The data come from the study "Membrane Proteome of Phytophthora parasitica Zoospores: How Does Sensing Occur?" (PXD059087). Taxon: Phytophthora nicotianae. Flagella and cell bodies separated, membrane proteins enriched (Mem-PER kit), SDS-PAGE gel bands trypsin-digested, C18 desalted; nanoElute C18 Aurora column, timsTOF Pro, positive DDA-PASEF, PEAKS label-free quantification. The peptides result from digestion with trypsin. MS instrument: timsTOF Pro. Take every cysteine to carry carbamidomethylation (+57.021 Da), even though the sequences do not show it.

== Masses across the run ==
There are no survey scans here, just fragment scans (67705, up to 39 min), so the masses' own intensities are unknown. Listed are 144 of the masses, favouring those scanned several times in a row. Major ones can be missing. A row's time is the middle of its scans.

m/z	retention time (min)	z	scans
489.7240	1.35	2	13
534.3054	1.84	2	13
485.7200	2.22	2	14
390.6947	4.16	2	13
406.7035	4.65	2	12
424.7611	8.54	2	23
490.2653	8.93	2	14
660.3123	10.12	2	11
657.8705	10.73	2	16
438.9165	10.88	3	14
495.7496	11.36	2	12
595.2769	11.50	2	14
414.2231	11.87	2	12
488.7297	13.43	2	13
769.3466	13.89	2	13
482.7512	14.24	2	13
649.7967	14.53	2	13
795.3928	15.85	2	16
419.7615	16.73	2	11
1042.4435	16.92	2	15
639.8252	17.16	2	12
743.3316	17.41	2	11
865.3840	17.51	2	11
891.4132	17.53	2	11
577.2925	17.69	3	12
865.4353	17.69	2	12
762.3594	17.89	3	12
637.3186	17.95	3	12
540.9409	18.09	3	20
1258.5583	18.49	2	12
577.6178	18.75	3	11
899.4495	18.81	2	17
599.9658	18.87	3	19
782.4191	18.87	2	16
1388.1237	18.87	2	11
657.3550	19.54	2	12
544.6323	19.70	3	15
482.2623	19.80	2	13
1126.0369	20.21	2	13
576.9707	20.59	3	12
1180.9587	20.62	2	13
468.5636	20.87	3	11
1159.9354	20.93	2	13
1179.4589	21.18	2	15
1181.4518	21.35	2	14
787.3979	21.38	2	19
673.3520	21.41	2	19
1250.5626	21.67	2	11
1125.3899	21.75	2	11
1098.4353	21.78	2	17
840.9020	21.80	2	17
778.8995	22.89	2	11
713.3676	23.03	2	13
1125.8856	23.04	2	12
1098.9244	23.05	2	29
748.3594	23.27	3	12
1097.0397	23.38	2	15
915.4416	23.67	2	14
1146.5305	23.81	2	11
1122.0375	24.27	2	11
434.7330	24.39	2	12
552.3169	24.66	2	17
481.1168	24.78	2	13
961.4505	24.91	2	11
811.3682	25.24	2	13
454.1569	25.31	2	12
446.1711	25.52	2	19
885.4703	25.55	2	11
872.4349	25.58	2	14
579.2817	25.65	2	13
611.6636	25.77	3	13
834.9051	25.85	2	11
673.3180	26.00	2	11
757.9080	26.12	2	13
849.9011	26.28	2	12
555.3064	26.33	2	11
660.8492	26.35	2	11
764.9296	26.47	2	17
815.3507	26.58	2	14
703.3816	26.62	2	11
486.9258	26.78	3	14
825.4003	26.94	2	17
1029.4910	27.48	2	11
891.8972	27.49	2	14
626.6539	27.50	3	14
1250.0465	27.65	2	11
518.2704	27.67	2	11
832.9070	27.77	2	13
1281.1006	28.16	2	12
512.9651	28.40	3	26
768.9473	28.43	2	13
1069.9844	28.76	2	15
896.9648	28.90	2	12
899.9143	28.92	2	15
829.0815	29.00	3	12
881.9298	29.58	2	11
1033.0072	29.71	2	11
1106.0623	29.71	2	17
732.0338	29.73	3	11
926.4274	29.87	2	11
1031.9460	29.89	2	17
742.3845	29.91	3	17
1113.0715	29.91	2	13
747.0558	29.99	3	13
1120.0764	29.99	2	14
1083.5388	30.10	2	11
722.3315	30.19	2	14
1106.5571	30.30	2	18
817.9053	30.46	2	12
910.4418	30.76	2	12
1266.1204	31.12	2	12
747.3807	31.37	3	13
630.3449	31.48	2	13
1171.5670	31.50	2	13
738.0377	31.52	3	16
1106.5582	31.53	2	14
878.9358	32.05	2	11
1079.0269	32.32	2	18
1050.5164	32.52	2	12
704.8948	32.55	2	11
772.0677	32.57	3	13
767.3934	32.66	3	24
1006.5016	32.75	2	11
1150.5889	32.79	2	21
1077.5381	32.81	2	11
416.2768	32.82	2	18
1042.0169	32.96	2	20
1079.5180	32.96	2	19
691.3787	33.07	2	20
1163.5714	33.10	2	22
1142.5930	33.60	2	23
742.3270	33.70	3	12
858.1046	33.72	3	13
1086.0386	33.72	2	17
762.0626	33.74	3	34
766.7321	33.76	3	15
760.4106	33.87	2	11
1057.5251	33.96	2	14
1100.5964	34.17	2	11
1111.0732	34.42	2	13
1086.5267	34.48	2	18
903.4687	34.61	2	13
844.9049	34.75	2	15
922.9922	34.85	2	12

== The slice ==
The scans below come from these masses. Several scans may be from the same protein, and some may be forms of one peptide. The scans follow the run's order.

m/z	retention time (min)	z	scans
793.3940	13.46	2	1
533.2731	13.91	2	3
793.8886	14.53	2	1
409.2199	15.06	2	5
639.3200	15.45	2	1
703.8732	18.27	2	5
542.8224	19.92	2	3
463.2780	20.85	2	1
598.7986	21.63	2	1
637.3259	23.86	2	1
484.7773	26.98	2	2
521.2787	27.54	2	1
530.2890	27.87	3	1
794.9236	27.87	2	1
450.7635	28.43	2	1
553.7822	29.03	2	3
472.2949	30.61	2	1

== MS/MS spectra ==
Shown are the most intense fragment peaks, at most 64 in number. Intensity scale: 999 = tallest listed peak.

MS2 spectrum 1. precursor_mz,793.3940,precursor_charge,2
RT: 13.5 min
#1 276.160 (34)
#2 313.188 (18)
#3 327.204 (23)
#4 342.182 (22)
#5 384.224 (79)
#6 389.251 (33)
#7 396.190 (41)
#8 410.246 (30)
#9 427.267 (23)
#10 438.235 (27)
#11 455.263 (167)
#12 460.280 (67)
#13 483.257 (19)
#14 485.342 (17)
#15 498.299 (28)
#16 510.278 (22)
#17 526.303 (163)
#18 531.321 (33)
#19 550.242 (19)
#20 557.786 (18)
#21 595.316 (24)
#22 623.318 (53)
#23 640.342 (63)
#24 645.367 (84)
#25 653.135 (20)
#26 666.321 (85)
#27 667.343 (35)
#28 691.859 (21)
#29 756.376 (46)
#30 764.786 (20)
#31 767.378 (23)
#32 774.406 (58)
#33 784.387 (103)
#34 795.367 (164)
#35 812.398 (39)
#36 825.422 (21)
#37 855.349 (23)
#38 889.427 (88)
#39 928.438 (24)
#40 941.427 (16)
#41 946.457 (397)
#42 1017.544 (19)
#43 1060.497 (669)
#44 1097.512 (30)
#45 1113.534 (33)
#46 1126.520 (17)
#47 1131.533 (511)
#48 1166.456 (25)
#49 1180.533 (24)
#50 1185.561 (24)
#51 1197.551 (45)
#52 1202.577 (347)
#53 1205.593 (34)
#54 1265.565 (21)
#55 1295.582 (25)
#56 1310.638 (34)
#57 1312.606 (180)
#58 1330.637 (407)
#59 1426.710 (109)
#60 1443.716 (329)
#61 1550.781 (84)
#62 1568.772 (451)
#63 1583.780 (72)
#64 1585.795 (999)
Ranked matches: {"AALQAANGDENAAIEK": "99%"}
From: E2 ubiquitin-conjugating enzyme (AM587_10003415, A0A0W8CK82)
Marked peaks: 276.160 (y2), 313.188 (int(ALQ)), 384.224 (b4), 427.267 (a5), 438.235 (b5-NH3), 455.263 (b5), 460.280 (y4), 526.303 (b6), 531.321 (y5), 623.318 (b7-NH3), 640.342 (b7), 645.367 (y6), 774.406 (y7), 784.387 (parent-H2O++), 795.367 (b9-NH3), 812.398 (b9), 889.427 (y8), 928.438 (y9-H2O), 941.427 (b10), 946.457 (y9), 1060.497 (y10), 1113.534 (y11-H2O), 1126.520 (b12), 1131.533 (y11), 1180.533 (b13-NH3), 1185.561 (y12-NH3), 1197.551 (b13), 1202.577 (y12), 1310.638 (b14), 1312.606 (y13-H2O), 1330.637 (y13), 1426.710 (y14-NH3), 1443.716 (y14), 1585.795 (parent)

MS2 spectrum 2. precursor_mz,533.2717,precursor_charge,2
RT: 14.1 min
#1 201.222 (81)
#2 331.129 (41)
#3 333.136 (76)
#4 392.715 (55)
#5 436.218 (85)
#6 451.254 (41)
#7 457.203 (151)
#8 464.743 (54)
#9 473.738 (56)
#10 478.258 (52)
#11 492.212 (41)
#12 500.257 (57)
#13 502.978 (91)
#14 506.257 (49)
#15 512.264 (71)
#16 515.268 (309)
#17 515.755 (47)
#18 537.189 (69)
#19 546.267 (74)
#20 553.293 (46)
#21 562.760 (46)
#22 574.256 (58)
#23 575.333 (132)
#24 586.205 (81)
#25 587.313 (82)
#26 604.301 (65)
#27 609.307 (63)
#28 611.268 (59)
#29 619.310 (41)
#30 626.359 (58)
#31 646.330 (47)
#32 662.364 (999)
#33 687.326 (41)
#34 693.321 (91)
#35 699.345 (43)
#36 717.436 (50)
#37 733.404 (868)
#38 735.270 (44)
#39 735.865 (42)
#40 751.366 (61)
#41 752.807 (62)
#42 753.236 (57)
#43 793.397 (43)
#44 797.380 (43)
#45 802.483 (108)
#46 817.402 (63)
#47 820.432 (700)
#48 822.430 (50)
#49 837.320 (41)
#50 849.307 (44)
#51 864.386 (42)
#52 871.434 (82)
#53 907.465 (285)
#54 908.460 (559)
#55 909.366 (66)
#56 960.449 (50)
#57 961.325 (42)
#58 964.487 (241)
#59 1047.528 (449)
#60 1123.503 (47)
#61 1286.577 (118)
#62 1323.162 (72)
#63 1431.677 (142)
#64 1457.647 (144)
Ranked matches: {"TGSSASTIWR": "99%"}
From: PH domain-containing protein (AM588_10011443, A0A0W8DR56)
Marked peaks: 473.738 (y9-H2O++), 575.333 (y4), 662.364 (y5), 687.326 (b8-H2O), 733.404 (y6), 820.432 (y7), 907.465 (y8), 964.487 (y9)

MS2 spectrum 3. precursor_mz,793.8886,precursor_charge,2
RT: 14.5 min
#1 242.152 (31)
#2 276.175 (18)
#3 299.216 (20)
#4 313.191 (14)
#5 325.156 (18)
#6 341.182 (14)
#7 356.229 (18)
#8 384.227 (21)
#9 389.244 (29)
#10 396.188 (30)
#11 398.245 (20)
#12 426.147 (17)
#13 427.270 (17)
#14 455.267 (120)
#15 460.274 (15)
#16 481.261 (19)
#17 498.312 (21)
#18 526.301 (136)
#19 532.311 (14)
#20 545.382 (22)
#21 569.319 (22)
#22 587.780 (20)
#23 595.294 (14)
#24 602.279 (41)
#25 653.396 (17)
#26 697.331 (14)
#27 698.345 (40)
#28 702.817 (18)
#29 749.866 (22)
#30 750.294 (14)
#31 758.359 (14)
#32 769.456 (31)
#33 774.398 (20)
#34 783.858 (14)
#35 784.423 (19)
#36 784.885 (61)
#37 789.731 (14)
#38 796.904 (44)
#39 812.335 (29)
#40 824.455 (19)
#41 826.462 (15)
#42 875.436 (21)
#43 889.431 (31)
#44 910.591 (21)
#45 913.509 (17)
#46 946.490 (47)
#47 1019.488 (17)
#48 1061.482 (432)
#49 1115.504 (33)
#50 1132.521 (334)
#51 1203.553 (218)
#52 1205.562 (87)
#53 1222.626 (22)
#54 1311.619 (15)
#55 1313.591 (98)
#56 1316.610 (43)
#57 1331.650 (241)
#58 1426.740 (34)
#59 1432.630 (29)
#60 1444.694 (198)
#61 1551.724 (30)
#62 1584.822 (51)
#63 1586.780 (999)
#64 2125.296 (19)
Relative to scan 1, the neutral mass is about 0.99 Da heavier. Recurring here: that scan's b4, b5, b6, y4, y7 and y8. Moved by the same mass: that scan's b14 to 1311.619, y10 to 1061.482, y11 to 1132.521, y12 to 1203.553, y14 to 1444.694.
Ranked matches: {"AALQAAN[Deamidated]GDENAAIEK": "90%"}
From: E2 ubiquitin-conjugating enzyme (AM587_10003415, A0A0W8CK82)
Marked peaks: 242.152 (int(LQ)), 356.229 (a4), 384.227 (b4), 389.244 (y3), 427.270 (a5), 455.267 (b5), 460.274 (y4), 526.301 (b6), 602.279 (y12++), 698.345 (b8), 749.866 (y15-NH3++), 758.359 (y15++), 774.398 (y7), 784.885 (parent-H2O++), 889.431 (y8), 1061.482 (y10), 1115.504 (y11-NH3), 1132.521 (y11), 1203.553 (y12), 1311.619 (b14), 1313.591 (y13-H2O), 1444.694 (y14), 1586.780 (parent)

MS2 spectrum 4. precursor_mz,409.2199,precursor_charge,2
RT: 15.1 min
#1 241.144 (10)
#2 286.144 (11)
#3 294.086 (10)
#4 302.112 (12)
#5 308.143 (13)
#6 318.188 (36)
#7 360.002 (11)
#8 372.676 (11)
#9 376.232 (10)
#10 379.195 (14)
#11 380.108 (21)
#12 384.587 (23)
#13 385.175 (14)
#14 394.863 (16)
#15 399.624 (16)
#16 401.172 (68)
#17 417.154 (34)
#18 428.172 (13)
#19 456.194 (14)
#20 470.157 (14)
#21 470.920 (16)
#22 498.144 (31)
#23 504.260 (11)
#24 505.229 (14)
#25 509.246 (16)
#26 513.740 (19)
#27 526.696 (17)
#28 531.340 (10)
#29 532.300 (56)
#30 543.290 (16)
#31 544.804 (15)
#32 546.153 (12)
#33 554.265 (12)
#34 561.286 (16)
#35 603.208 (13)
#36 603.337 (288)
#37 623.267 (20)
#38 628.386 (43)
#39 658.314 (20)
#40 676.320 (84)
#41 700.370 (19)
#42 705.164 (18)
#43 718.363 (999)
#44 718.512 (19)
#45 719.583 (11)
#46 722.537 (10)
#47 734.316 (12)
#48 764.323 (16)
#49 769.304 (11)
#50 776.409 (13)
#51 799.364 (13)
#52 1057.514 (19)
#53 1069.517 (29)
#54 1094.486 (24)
Ranked matches: unidentified

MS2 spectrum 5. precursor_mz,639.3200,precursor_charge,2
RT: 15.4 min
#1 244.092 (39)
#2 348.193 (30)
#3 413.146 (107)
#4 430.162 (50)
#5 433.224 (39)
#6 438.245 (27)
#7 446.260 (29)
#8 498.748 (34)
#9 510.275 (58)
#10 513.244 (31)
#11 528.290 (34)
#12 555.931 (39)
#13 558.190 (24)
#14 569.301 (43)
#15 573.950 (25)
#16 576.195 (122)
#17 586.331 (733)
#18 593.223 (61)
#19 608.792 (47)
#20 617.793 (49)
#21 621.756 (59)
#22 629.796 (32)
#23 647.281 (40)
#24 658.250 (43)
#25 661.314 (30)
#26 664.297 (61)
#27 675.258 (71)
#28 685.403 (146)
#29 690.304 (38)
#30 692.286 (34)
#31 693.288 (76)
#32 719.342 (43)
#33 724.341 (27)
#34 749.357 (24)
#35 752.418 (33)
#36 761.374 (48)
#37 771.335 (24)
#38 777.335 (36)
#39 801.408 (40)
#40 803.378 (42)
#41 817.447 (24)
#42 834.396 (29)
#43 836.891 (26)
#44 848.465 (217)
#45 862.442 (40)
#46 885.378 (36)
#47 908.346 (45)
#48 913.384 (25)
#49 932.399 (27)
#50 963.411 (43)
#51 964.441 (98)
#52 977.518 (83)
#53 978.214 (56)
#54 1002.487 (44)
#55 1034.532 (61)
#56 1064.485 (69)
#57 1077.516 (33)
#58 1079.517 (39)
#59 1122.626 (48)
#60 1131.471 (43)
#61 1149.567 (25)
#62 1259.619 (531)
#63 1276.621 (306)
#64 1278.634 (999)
Ranked matches: {"QDGEYVPINSR": "90%"}
From: Thioredoxin (L914_10029, W2IW10)
Marked peaks: 244.092 (b2), 430.162 (b4), 569.301 (y5-NH3), 576.195 (b5-NH3), 586.331 (y5), 593.223 (b5), 664.297 (a6), 675.258 (b6-NH3), 685.403 (y6), 692.286 (b6), 771.335 (b7-H2O), 848.465 (y7), 977.518 (y8), 1034.532 (y9), 1149.567 (y10)

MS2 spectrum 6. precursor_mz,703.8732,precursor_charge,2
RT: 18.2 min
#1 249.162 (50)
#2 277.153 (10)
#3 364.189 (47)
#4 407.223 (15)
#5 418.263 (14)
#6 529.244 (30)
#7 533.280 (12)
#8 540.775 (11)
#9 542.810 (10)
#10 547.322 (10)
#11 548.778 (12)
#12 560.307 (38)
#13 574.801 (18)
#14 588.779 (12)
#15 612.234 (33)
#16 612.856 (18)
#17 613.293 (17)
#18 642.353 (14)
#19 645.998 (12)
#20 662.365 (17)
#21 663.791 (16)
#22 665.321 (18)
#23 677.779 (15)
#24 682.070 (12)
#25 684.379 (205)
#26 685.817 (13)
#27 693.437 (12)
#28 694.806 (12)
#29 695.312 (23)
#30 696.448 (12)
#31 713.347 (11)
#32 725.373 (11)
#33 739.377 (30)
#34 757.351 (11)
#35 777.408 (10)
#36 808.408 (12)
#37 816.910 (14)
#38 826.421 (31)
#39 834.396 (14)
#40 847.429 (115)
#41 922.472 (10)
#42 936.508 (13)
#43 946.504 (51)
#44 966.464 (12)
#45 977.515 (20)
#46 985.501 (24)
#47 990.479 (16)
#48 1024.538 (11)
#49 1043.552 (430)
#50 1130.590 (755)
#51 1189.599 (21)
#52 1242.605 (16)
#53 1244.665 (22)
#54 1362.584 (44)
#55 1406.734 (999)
Ranked matches: {"YISPVYHELSAK": "99%"}
From: a variant or close relative of Thioredoxin (L914_10029, W2IW10)
Marked peaks: 249.162 (a2), 277.153 (b2), 364.189 (b3), 418.263 (y4), 529.244 (int(VYHE)), 560.307 (b5), 684.379 (y6), 739.377 (int(PVYHEL)), 847.429 (y7), 946.504 (y8), 1043.552 (y9), 1130.590 (y10), 1189.599 (b10), 1242.605 (b11-H2O), 1406.734 (parent)

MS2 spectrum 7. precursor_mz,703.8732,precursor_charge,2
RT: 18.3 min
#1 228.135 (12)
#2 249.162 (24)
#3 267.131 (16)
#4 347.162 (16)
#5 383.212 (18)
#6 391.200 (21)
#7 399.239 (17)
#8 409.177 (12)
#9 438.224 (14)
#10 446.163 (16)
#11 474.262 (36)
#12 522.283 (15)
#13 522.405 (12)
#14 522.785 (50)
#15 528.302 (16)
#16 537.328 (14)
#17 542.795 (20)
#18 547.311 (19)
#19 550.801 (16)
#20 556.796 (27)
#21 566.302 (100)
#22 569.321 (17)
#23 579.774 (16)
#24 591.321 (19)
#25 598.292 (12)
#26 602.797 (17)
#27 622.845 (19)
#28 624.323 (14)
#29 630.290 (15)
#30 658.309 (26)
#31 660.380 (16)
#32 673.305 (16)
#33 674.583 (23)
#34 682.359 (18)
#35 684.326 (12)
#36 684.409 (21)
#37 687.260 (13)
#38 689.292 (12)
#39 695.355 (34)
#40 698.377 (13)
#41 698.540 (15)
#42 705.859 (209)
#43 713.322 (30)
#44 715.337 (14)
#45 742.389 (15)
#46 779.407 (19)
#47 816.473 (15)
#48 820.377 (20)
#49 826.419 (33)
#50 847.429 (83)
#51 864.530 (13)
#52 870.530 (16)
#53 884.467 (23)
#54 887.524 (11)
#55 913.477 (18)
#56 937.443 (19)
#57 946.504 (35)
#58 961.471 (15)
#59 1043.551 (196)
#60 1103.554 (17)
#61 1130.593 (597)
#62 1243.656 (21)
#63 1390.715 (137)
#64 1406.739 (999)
The same precursor as scan 6 and at about the same time. The peaks in common include scan 6's y7, y8, y9 and y10.
Ranked matches: {"YISPVYHELSAK": "99%"}
From: a variant or close relative of Thioredoxin (L914_10029, W2IW10)
Marked peaks: 249.162 (a2), 522.283 (y9++), 547.311 (y5), 556.796 (y10-H2O++), 695.355 (parent-NH3++), 847.429 (y7), 946.504 (y8), 1043.551 (y9), 1130.593 (y10), 1243.656 (y11), 1406.739 (parent)

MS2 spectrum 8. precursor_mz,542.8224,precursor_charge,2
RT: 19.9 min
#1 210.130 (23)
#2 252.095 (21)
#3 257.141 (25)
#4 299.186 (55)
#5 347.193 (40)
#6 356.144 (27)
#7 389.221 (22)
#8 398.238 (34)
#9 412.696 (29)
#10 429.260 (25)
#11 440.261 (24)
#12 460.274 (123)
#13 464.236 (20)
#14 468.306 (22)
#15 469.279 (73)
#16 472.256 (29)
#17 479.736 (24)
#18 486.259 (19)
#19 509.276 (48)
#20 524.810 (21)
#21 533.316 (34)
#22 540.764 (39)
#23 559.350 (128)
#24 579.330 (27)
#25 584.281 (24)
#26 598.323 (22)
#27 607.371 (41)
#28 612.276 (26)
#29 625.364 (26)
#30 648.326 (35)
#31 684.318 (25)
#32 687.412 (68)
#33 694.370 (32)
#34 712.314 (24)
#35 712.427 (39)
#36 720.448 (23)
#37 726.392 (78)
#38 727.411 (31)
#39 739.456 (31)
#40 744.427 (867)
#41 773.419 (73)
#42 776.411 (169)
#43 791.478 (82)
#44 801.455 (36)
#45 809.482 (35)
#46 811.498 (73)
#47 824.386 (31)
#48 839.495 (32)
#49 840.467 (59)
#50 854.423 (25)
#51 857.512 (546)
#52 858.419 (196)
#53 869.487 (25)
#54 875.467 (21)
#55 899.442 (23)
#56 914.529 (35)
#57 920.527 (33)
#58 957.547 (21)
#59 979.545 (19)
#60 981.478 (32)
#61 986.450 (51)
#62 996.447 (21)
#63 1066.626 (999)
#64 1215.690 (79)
Ranked matches: {"QVIGQVLAEK": "99%"}
From: Tctex1 domain-containing protein 2 (L914_04919, W2LKP8)
Marked peaks: 347.193 (y3), 398.238 (b4), 429.260 (y8++), 460.274 (y4), 509.276 (b5-NH3), 559.350 (y5), 625.364 (b6), 687.412 (y6), 720.448 (b7-H2O), 727.411 (y7-NH3), 744.427 (y7), 791.478 (b8-H2O), 809.482 (b8), 839.495 (y8-H2O), 840.467 (y8-NH3), 857.512 (y8), 920.527 (b9-H2O)

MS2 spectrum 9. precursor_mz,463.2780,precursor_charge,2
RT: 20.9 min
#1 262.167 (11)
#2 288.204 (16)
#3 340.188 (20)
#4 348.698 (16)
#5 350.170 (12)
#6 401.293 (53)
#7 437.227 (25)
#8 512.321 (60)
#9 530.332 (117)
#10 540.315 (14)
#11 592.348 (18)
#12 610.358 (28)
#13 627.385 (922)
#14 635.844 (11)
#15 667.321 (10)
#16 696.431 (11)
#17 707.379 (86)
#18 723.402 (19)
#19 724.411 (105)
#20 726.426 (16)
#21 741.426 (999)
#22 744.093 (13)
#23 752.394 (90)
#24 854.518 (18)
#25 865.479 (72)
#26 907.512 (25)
Ranked matches: {"AINPELLR": "99%"}
From: TOG domain-containing protein (L915_06308, W2H5L3)
Marked peaks: 288.204 (y2), 340.188 (int(PEL)), 401.293 (y3), 512.321 (y4-H2O), 530.332 (y4), 610.358 (y5-NH3), 627.385 (y5), 724.411 (y6-NH3), 741.426 (y6), 854.518 (y7)

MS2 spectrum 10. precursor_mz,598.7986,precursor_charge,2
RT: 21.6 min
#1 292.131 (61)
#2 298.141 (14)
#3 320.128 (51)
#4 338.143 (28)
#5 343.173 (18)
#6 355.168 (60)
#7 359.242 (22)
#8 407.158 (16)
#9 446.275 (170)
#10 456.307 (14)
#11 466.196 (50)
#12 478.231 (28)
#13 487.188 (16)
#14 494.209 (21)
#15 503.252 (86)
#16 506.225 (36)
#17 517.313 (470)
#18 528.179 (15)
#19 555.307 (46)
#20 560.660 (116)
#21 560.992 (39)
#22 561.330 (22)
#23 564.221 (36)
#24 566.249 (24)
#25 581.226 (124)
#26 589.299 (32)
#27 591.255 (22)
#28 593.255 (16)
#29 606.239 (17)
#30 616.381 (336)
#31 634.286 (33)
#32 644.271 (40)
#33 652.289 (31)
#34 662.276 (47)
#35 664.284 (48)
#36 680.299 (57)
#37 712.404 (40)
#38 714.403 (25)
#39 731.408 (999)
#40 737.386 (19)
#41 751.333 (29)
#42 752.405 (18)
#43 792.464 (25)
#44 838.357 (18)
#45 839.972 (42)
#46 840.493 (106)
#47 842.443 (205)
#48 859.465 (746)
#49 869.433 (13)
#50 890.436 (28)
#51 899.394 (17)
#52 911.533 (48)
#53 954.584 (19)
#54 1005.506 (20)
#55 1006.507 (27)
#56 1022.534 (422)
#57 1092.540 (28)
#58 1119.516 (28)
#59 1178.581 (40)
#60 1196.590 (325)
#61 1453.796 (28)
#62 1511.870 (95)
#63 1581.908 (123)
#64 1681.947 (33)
Ranked matches: {"SSYQDVASALR": "99%"}
From: TOG domain-containing protein (L915_06308, W2H5L3)
Marked peaks: 292.131 (int(YQ)), 320.128 (b3-H2O), 359.242 (y3), 407.158 (int(YQD)), 446.275 (y4), 466.196 (b4), 503.252 (y9-NH3++), 506.225 (int(YQDV)), 517.313 (y5), 581.226 (b5), 616.381 (y6), 662.276 (b6-H2O), 680.299 (b6), 731.408 (y7), 751.333 (b7), 838.357 (b8), 842.443 (y8-NH3), 859.465 (y8), 1005.506 (y9-NH3), 1022.534 (y9), 1092.540 (y10-NH3), 1196.590 (parent)

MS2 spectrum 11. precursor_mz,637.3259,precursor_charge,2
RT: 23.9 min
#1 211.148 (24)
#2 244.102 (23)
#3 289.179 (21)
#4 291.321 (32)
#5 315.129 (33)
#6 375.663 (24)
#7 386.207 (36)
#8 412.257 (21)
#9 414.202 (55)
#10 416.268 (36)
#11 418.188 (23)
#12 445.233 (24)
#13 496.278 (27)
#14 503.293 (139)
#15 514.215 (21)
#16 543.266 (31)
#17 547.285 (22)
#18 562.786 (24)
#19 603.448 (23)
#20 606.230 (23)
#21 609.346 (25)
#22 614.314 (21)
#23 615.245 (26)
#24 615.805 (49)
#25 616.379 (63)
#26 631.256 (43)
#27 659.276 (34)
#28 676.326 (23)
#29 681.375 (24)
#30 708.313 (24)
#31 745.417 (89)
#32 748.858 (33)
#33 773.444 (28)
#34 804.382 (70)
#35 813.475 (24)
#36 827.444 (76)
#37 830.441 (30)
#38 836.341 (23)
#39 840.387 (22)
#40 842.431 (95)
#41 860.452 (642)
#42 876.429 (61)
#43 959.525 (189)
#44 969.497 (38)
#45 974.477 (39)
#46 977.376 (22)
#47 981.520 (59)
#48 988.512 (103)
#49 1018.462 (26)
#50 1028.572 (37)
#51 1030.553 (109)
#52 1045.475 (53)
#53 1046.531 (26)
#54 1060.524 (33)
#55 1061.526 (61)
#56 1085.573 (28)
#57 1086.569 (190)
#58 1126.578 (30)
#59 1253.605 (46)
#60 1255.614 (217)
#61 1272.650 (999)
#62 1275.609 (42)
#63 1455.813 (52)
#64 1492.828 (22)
Ranked matches: {"GGEAVDELSGAIR": "99%"}
From: Thioredoxin (L914_10029, W2IW10)
Marked peaks: 315.129 (b4), 386.207 (a5), 414.202 (b5), 416.268 (y4), 503.293 (y5), 616.379 (y6), 745.417 (y7), 840.387 (b9-H2O), 842.431 (y8-H2O), 860.452 (y8), 959.525 (y9), 1030.553 (y10)

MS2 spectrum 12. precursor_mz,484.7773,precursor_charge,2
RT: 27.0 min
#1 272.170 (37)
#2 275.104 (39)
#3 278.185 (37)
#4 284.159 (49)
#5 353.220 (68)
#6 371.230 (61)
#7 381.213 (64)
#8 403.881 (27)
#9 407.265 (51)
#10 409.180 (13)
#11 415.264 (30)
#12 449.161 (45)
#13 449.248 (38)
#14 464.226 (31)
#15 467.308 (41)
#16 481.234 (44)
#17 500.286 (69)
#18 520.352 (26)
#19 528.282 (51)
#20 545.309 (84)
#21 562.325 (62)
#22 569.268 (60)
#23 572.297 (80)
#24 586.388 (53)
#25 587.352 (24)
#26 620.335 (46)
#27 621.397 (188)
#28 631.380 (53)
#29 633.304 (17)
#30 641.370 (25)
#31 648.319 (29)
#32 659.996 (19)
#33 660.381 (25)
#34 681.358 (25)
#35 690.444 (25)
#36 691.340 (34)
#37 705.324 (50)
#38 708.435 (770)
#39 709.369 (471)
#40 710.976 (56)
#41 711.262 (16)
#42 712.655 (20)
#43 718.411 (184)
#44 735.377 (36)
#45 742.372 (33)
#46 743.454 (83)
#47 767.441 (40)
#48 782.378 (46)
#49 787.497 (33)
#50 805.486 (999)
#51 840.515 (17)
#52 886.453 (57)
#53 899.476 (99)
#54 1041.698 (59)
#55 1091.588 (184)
Ranked matches: {"YPSTIFLK": "99%"}
From: Thioredoxin (L914_10029, W2IW10)
Marked peaks: 407.265 (y3), 520.352 (y4), 621.397 (y5), 691.340 (b6-H2O), 708.435 (y6), 709.369 (b6), 805.486 (y7)

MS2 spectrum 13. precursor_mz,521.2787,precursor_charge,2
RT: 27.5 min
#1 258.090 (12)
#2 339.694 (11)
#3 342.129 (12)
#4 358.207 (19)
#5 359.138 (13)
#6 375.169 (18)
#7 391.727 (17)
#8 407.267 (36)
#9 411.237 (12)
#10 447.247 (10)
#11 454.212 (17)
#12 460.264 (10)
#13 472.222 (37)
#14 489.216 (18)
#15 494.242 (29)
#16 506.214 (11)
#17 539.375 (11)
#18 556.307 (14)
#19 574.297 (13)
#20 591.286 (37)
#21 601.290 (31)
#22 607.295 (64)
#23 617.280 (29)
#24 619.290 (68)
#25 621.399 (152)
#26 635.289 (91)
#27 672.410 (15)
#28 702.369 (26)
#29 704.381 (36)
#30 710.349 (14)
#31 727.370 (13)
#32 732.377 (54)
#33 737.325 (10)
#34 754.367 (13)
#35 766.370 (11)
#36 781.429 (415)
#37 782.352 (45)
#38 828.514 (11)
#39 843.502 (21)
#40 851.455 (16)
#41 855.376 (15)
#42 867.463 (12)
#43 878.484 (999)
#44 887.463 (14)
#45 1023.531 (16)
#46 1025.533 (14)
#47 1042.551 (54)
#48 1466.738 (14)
Ranked matches: {"YPCTIFLK": "99%"}
From: a variant or close relative of Thioredoxin (L914_10029, W2IW10)
Marked peaks: 258.090 (int(PC)), 359.138 (int(PCT)), 375.169 (int(CTI)), 407.267 (y3), 472.222 (int(PCTI)), 607.295 (a5), 617.280 (b5-H2O), 619.290 (int(PCTIF)), 621.399 (y5), 635.289 (b5), 732.377 (int(PCTIFL)), 754.367 (a6), 781.429 (y6), 782.352 (b6), 878.484 (y7)

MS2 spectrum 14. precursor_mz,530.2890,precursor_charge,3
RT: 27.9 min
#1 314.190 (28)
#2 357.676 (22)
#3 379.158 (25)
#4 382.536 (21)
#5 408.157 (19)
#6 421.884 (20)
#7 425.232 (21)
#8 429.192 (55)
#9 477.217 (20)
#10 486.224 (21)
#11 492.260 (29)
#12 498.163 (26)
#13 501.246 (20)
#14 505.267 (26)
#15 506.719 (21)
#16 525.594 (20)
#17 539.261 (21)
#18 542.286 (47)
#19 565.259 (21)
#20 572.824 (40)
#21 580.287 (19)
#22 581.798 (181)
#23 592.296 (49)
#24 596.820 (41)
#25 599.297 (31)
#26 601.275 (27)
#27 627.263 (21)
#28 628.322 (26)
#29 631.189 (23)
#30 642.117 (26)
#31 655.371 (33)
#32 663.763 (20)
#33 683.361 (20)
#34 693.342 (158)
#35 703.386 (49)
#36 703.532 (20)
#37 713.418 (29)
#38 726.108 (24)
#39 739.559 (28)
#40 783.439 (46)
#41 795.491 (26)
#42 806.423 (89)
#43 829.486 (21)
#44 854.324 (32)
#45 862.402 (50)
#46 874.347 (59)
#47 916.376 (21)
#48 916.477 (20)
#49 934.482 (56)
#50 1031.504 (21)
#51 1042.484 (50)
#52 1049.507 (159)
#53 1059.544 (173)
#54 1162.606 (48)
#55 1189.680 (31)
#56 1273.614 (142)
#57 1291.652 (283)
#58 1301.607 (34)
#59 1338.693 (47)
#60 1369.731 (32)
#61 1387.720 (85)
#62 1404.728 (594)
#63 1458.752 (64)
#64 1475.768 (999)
Ranked matches: {"IALELDQLTSDKDK": "99%"}
From: TOG domain-containing protein (L915_06308, W2H5L3)
Marked peaks: 486.224 (int(ELDQ)), 505.267 (y4), 581.798 (y10++), 592.296 (y5), 655.371 (b6), 693.342 (y6), 783.439 (b7), 806.423 (y7), 916.477 (y8-H2O), 934.482 (y8), 1031.504 (y9-H2O), 1049.507 (y9), 1162.606 (y10), 1273.614 (y11-H2O), 1291.652 (y11), 1387.720 (y12-NH3), 1404.728 (y12), 1458.752 (y13-NH3), 1475.768 (y13)

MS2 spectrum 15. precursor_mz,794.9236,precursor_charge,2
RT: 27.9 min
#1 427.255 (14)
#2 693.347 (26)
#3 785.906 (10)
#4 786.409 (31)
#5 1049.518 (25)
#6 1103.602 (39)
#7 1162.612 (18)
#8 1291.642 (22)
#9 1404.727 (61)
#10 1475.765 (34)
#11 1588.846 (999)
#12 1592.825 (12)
The same neutral mass as scan 14, in a different charge state and at about the same time. Recurring here: that scan's y6, y9, y10, y11, y12 and y13.
Ranked matches: {"IALELDQLTSDKDK": "90%"}
From: TOG domain-containing protein (L915_06308, W2H5L3)
Marked peaks: 427.255 (b4), 693.347 (y6), 786.409 (parent-NH3++), 1049.518 (y9), 1162.612 (y10), 1291.642 (y11), 1404.727 (y12), 1475.765 (y13), 1588.846 (parent)

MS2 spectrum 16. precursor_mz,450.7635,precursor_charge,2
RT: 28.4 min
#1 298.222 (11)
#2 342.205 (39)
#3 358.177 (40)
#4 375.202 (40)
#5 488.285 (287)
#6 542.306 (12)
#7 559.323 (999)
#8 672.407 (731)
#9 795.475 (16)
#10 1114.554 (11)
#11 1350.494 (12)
Ranked matches: {"DLIALAER": "99%"}
From: Propionyl-CoA carboxylase alpha chain, mitochondrial (L915_20949, W2FM59)
Marked peaks: 342.205 (b3), 358.177 (y3-NH3), 375.202 (y3), 488.285 (y4), 559.323 (y5), 672.407 (y6)

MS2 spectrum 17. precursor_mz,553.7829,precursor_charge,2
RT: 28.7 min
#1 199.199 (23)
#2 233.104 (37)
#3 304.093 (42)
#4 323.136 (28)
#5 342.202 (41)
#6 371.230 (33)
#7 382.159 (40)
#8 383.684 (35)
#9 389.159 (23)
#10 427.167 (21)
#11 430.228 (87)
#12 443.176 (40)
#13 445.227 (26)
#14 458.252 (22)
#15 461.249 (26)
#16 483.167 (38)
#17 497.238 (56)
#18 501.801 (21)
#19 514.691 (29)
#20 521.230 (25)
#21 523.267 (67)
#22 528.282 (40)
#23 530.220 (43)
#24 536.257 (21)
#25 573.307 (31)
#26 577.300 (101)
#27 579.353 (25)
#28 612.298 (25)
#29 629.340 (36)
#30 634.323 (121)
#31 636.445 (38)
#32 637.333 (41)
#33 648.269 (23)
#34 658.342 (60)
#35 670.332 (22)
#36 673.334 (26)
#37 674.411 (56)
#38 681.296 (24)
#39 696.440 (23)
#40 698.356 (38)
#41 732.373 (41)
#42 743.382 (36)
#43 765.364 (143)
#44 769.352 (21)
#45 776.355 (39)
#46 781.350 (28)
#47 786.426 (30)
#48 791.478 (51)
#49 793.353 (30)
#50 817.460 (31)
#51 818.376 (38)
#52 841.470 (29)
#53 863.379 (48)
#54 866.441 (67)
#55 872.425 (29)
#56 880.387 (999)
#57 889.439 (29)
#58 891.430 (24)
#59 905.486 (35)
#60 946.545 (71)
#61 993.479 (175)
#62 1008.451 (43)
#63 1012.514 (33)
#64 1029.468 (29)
Ranked matches: {"LIDMGFPADK": "98%"}
From: E2 ubiquitin-conjugating enzyme (AM587_10003415, A0A0W8CK82)
Marked peaks: 342.202 (b3), 430.228 (y4), 497.238 (y9++), 577.300 (y5), 634.323 (y6), 765.364 (y7), 880.387 (y8), 993.479 (y9)

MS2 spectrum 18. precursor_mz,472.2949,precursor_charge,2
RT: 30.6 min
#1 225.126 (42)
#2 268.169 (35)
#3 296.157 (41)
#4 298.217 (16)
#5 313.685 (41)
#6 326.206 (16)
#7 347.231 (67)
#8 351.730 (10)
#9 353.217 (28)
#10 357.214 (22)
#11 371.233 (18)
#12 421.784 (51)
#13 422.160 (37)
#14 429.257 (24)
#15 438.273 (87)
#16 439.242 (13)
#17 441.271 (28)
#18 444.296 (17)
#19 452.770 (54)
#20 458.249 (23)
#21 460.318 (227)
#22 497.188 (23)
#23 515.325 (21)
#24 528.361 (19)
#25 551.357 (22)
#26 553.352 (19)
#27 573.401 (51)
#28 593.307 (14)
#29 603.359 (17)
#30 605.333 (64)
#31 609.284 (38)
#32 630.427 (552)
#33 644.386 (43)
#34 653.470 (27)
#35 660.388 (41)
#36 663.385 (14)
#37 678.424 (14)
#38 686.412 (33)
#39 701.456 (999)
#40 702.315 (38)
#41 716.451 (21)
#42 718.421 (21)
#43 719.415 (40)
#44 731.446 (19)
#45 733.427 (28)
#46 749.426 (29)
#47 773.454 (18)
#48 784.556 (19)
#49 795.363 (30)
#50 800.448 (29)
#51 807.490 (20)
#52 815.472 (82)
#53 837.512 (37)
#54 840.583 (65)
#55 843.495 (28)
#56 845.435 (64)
Ranked matches: {"ELAGILSIK": "95%"}
From: Dual specificity protein phosphatase 23 (AM587_10012305, A0A0W8CI31)
Marked peaks: 225.126 (b2-H2O), 296.157 (b3-H2O), 347.231 (y3), 371.233 (int(GILS)), 460.318 (y4), 573.401 (y5), 630.427 (y6), 701.456 (y7)

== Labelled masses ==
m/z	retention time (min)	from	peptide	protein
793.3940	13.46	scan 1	AALQAANGDENAAIEK	E2 ubiquitin-conjugating enzyme (A0A0W8CK82)
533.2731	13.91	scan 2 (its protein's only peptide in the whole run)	TGSSASTIWR	PH domain-containing protein (A0A0W8DR56) (rests on one peptide)
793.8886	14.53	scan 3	AALQAAN[Deamidated]GDENAAIEK	E2 ubiquitin-conjugating enzyme (A0A0W8CK82)
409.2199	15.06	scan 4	unassigned	-
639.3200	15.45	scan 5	QDGEYVPINSR	Thioredoxin (W2IW10)
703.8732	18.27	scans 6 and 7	YISPVYHELSAK	a variant or close relative of Thioredoxin (W2IW10)
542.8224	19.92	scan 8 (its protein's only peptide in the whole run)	QVIGQVLAEK	Tctex1 domain-containing protein 2 (W2LKP8) (rests on one peptide)
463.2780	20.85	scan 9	AINPELLR	TOG domain-containing protein (W2H5L3)
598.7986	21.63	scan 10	SSYQDVASALR	TOG domain-containing protein (W2H5L3)
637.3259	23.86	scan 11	GGEAVDELSGAIR	Thioredoxin (W2IW10)
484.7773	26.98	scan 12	YPSTIFLK	Thioredoxin (W2IW10)
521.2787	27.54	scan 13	YPCTIFLK	a variant or close relative of Thioredoxin (W2IW10)
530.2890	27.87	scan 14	IALELDQLTSDKDK	TOG domain-containing protein (W2H5L3)
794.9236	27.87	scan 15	IALELDQLTSDKDK	TOG domain-containing protein (W2H5L3)
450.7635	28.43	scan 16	DLIALAER	Propionyl-CoA carboxylase alpha chain, mitochondrial (W2FM59)
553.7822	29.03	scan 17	LIDMGFPADK	E2 ubiquitin-conjugating enzyme (A0A0W8CK82)
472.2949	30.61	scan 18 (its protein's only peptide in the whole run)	ELAGILSIK	Dual specificity protein phosphatase 23 (A0A0W8CI31) (rests on one peptide)

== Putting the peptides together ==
- Scans 1, 3 and 17: 2 peptides of E2 ubiquitin-conjugating enzyme (AM587_10003415, A0A0W8CK82). These scans cover residues 374-383 and 386-401 of its 406 residues.
- Scans 5, 6, 7, 11, 12 and 13: 5 peptides of Thioredoxin (L914_10029, W2IW10) or of its close relatives.
- Scans 9, 10, 14 and 15: 3 peptides of TOG domain-containing protein (L915_06308, W2H5L3). These scans cover residues 923-955 of its 2759 residues.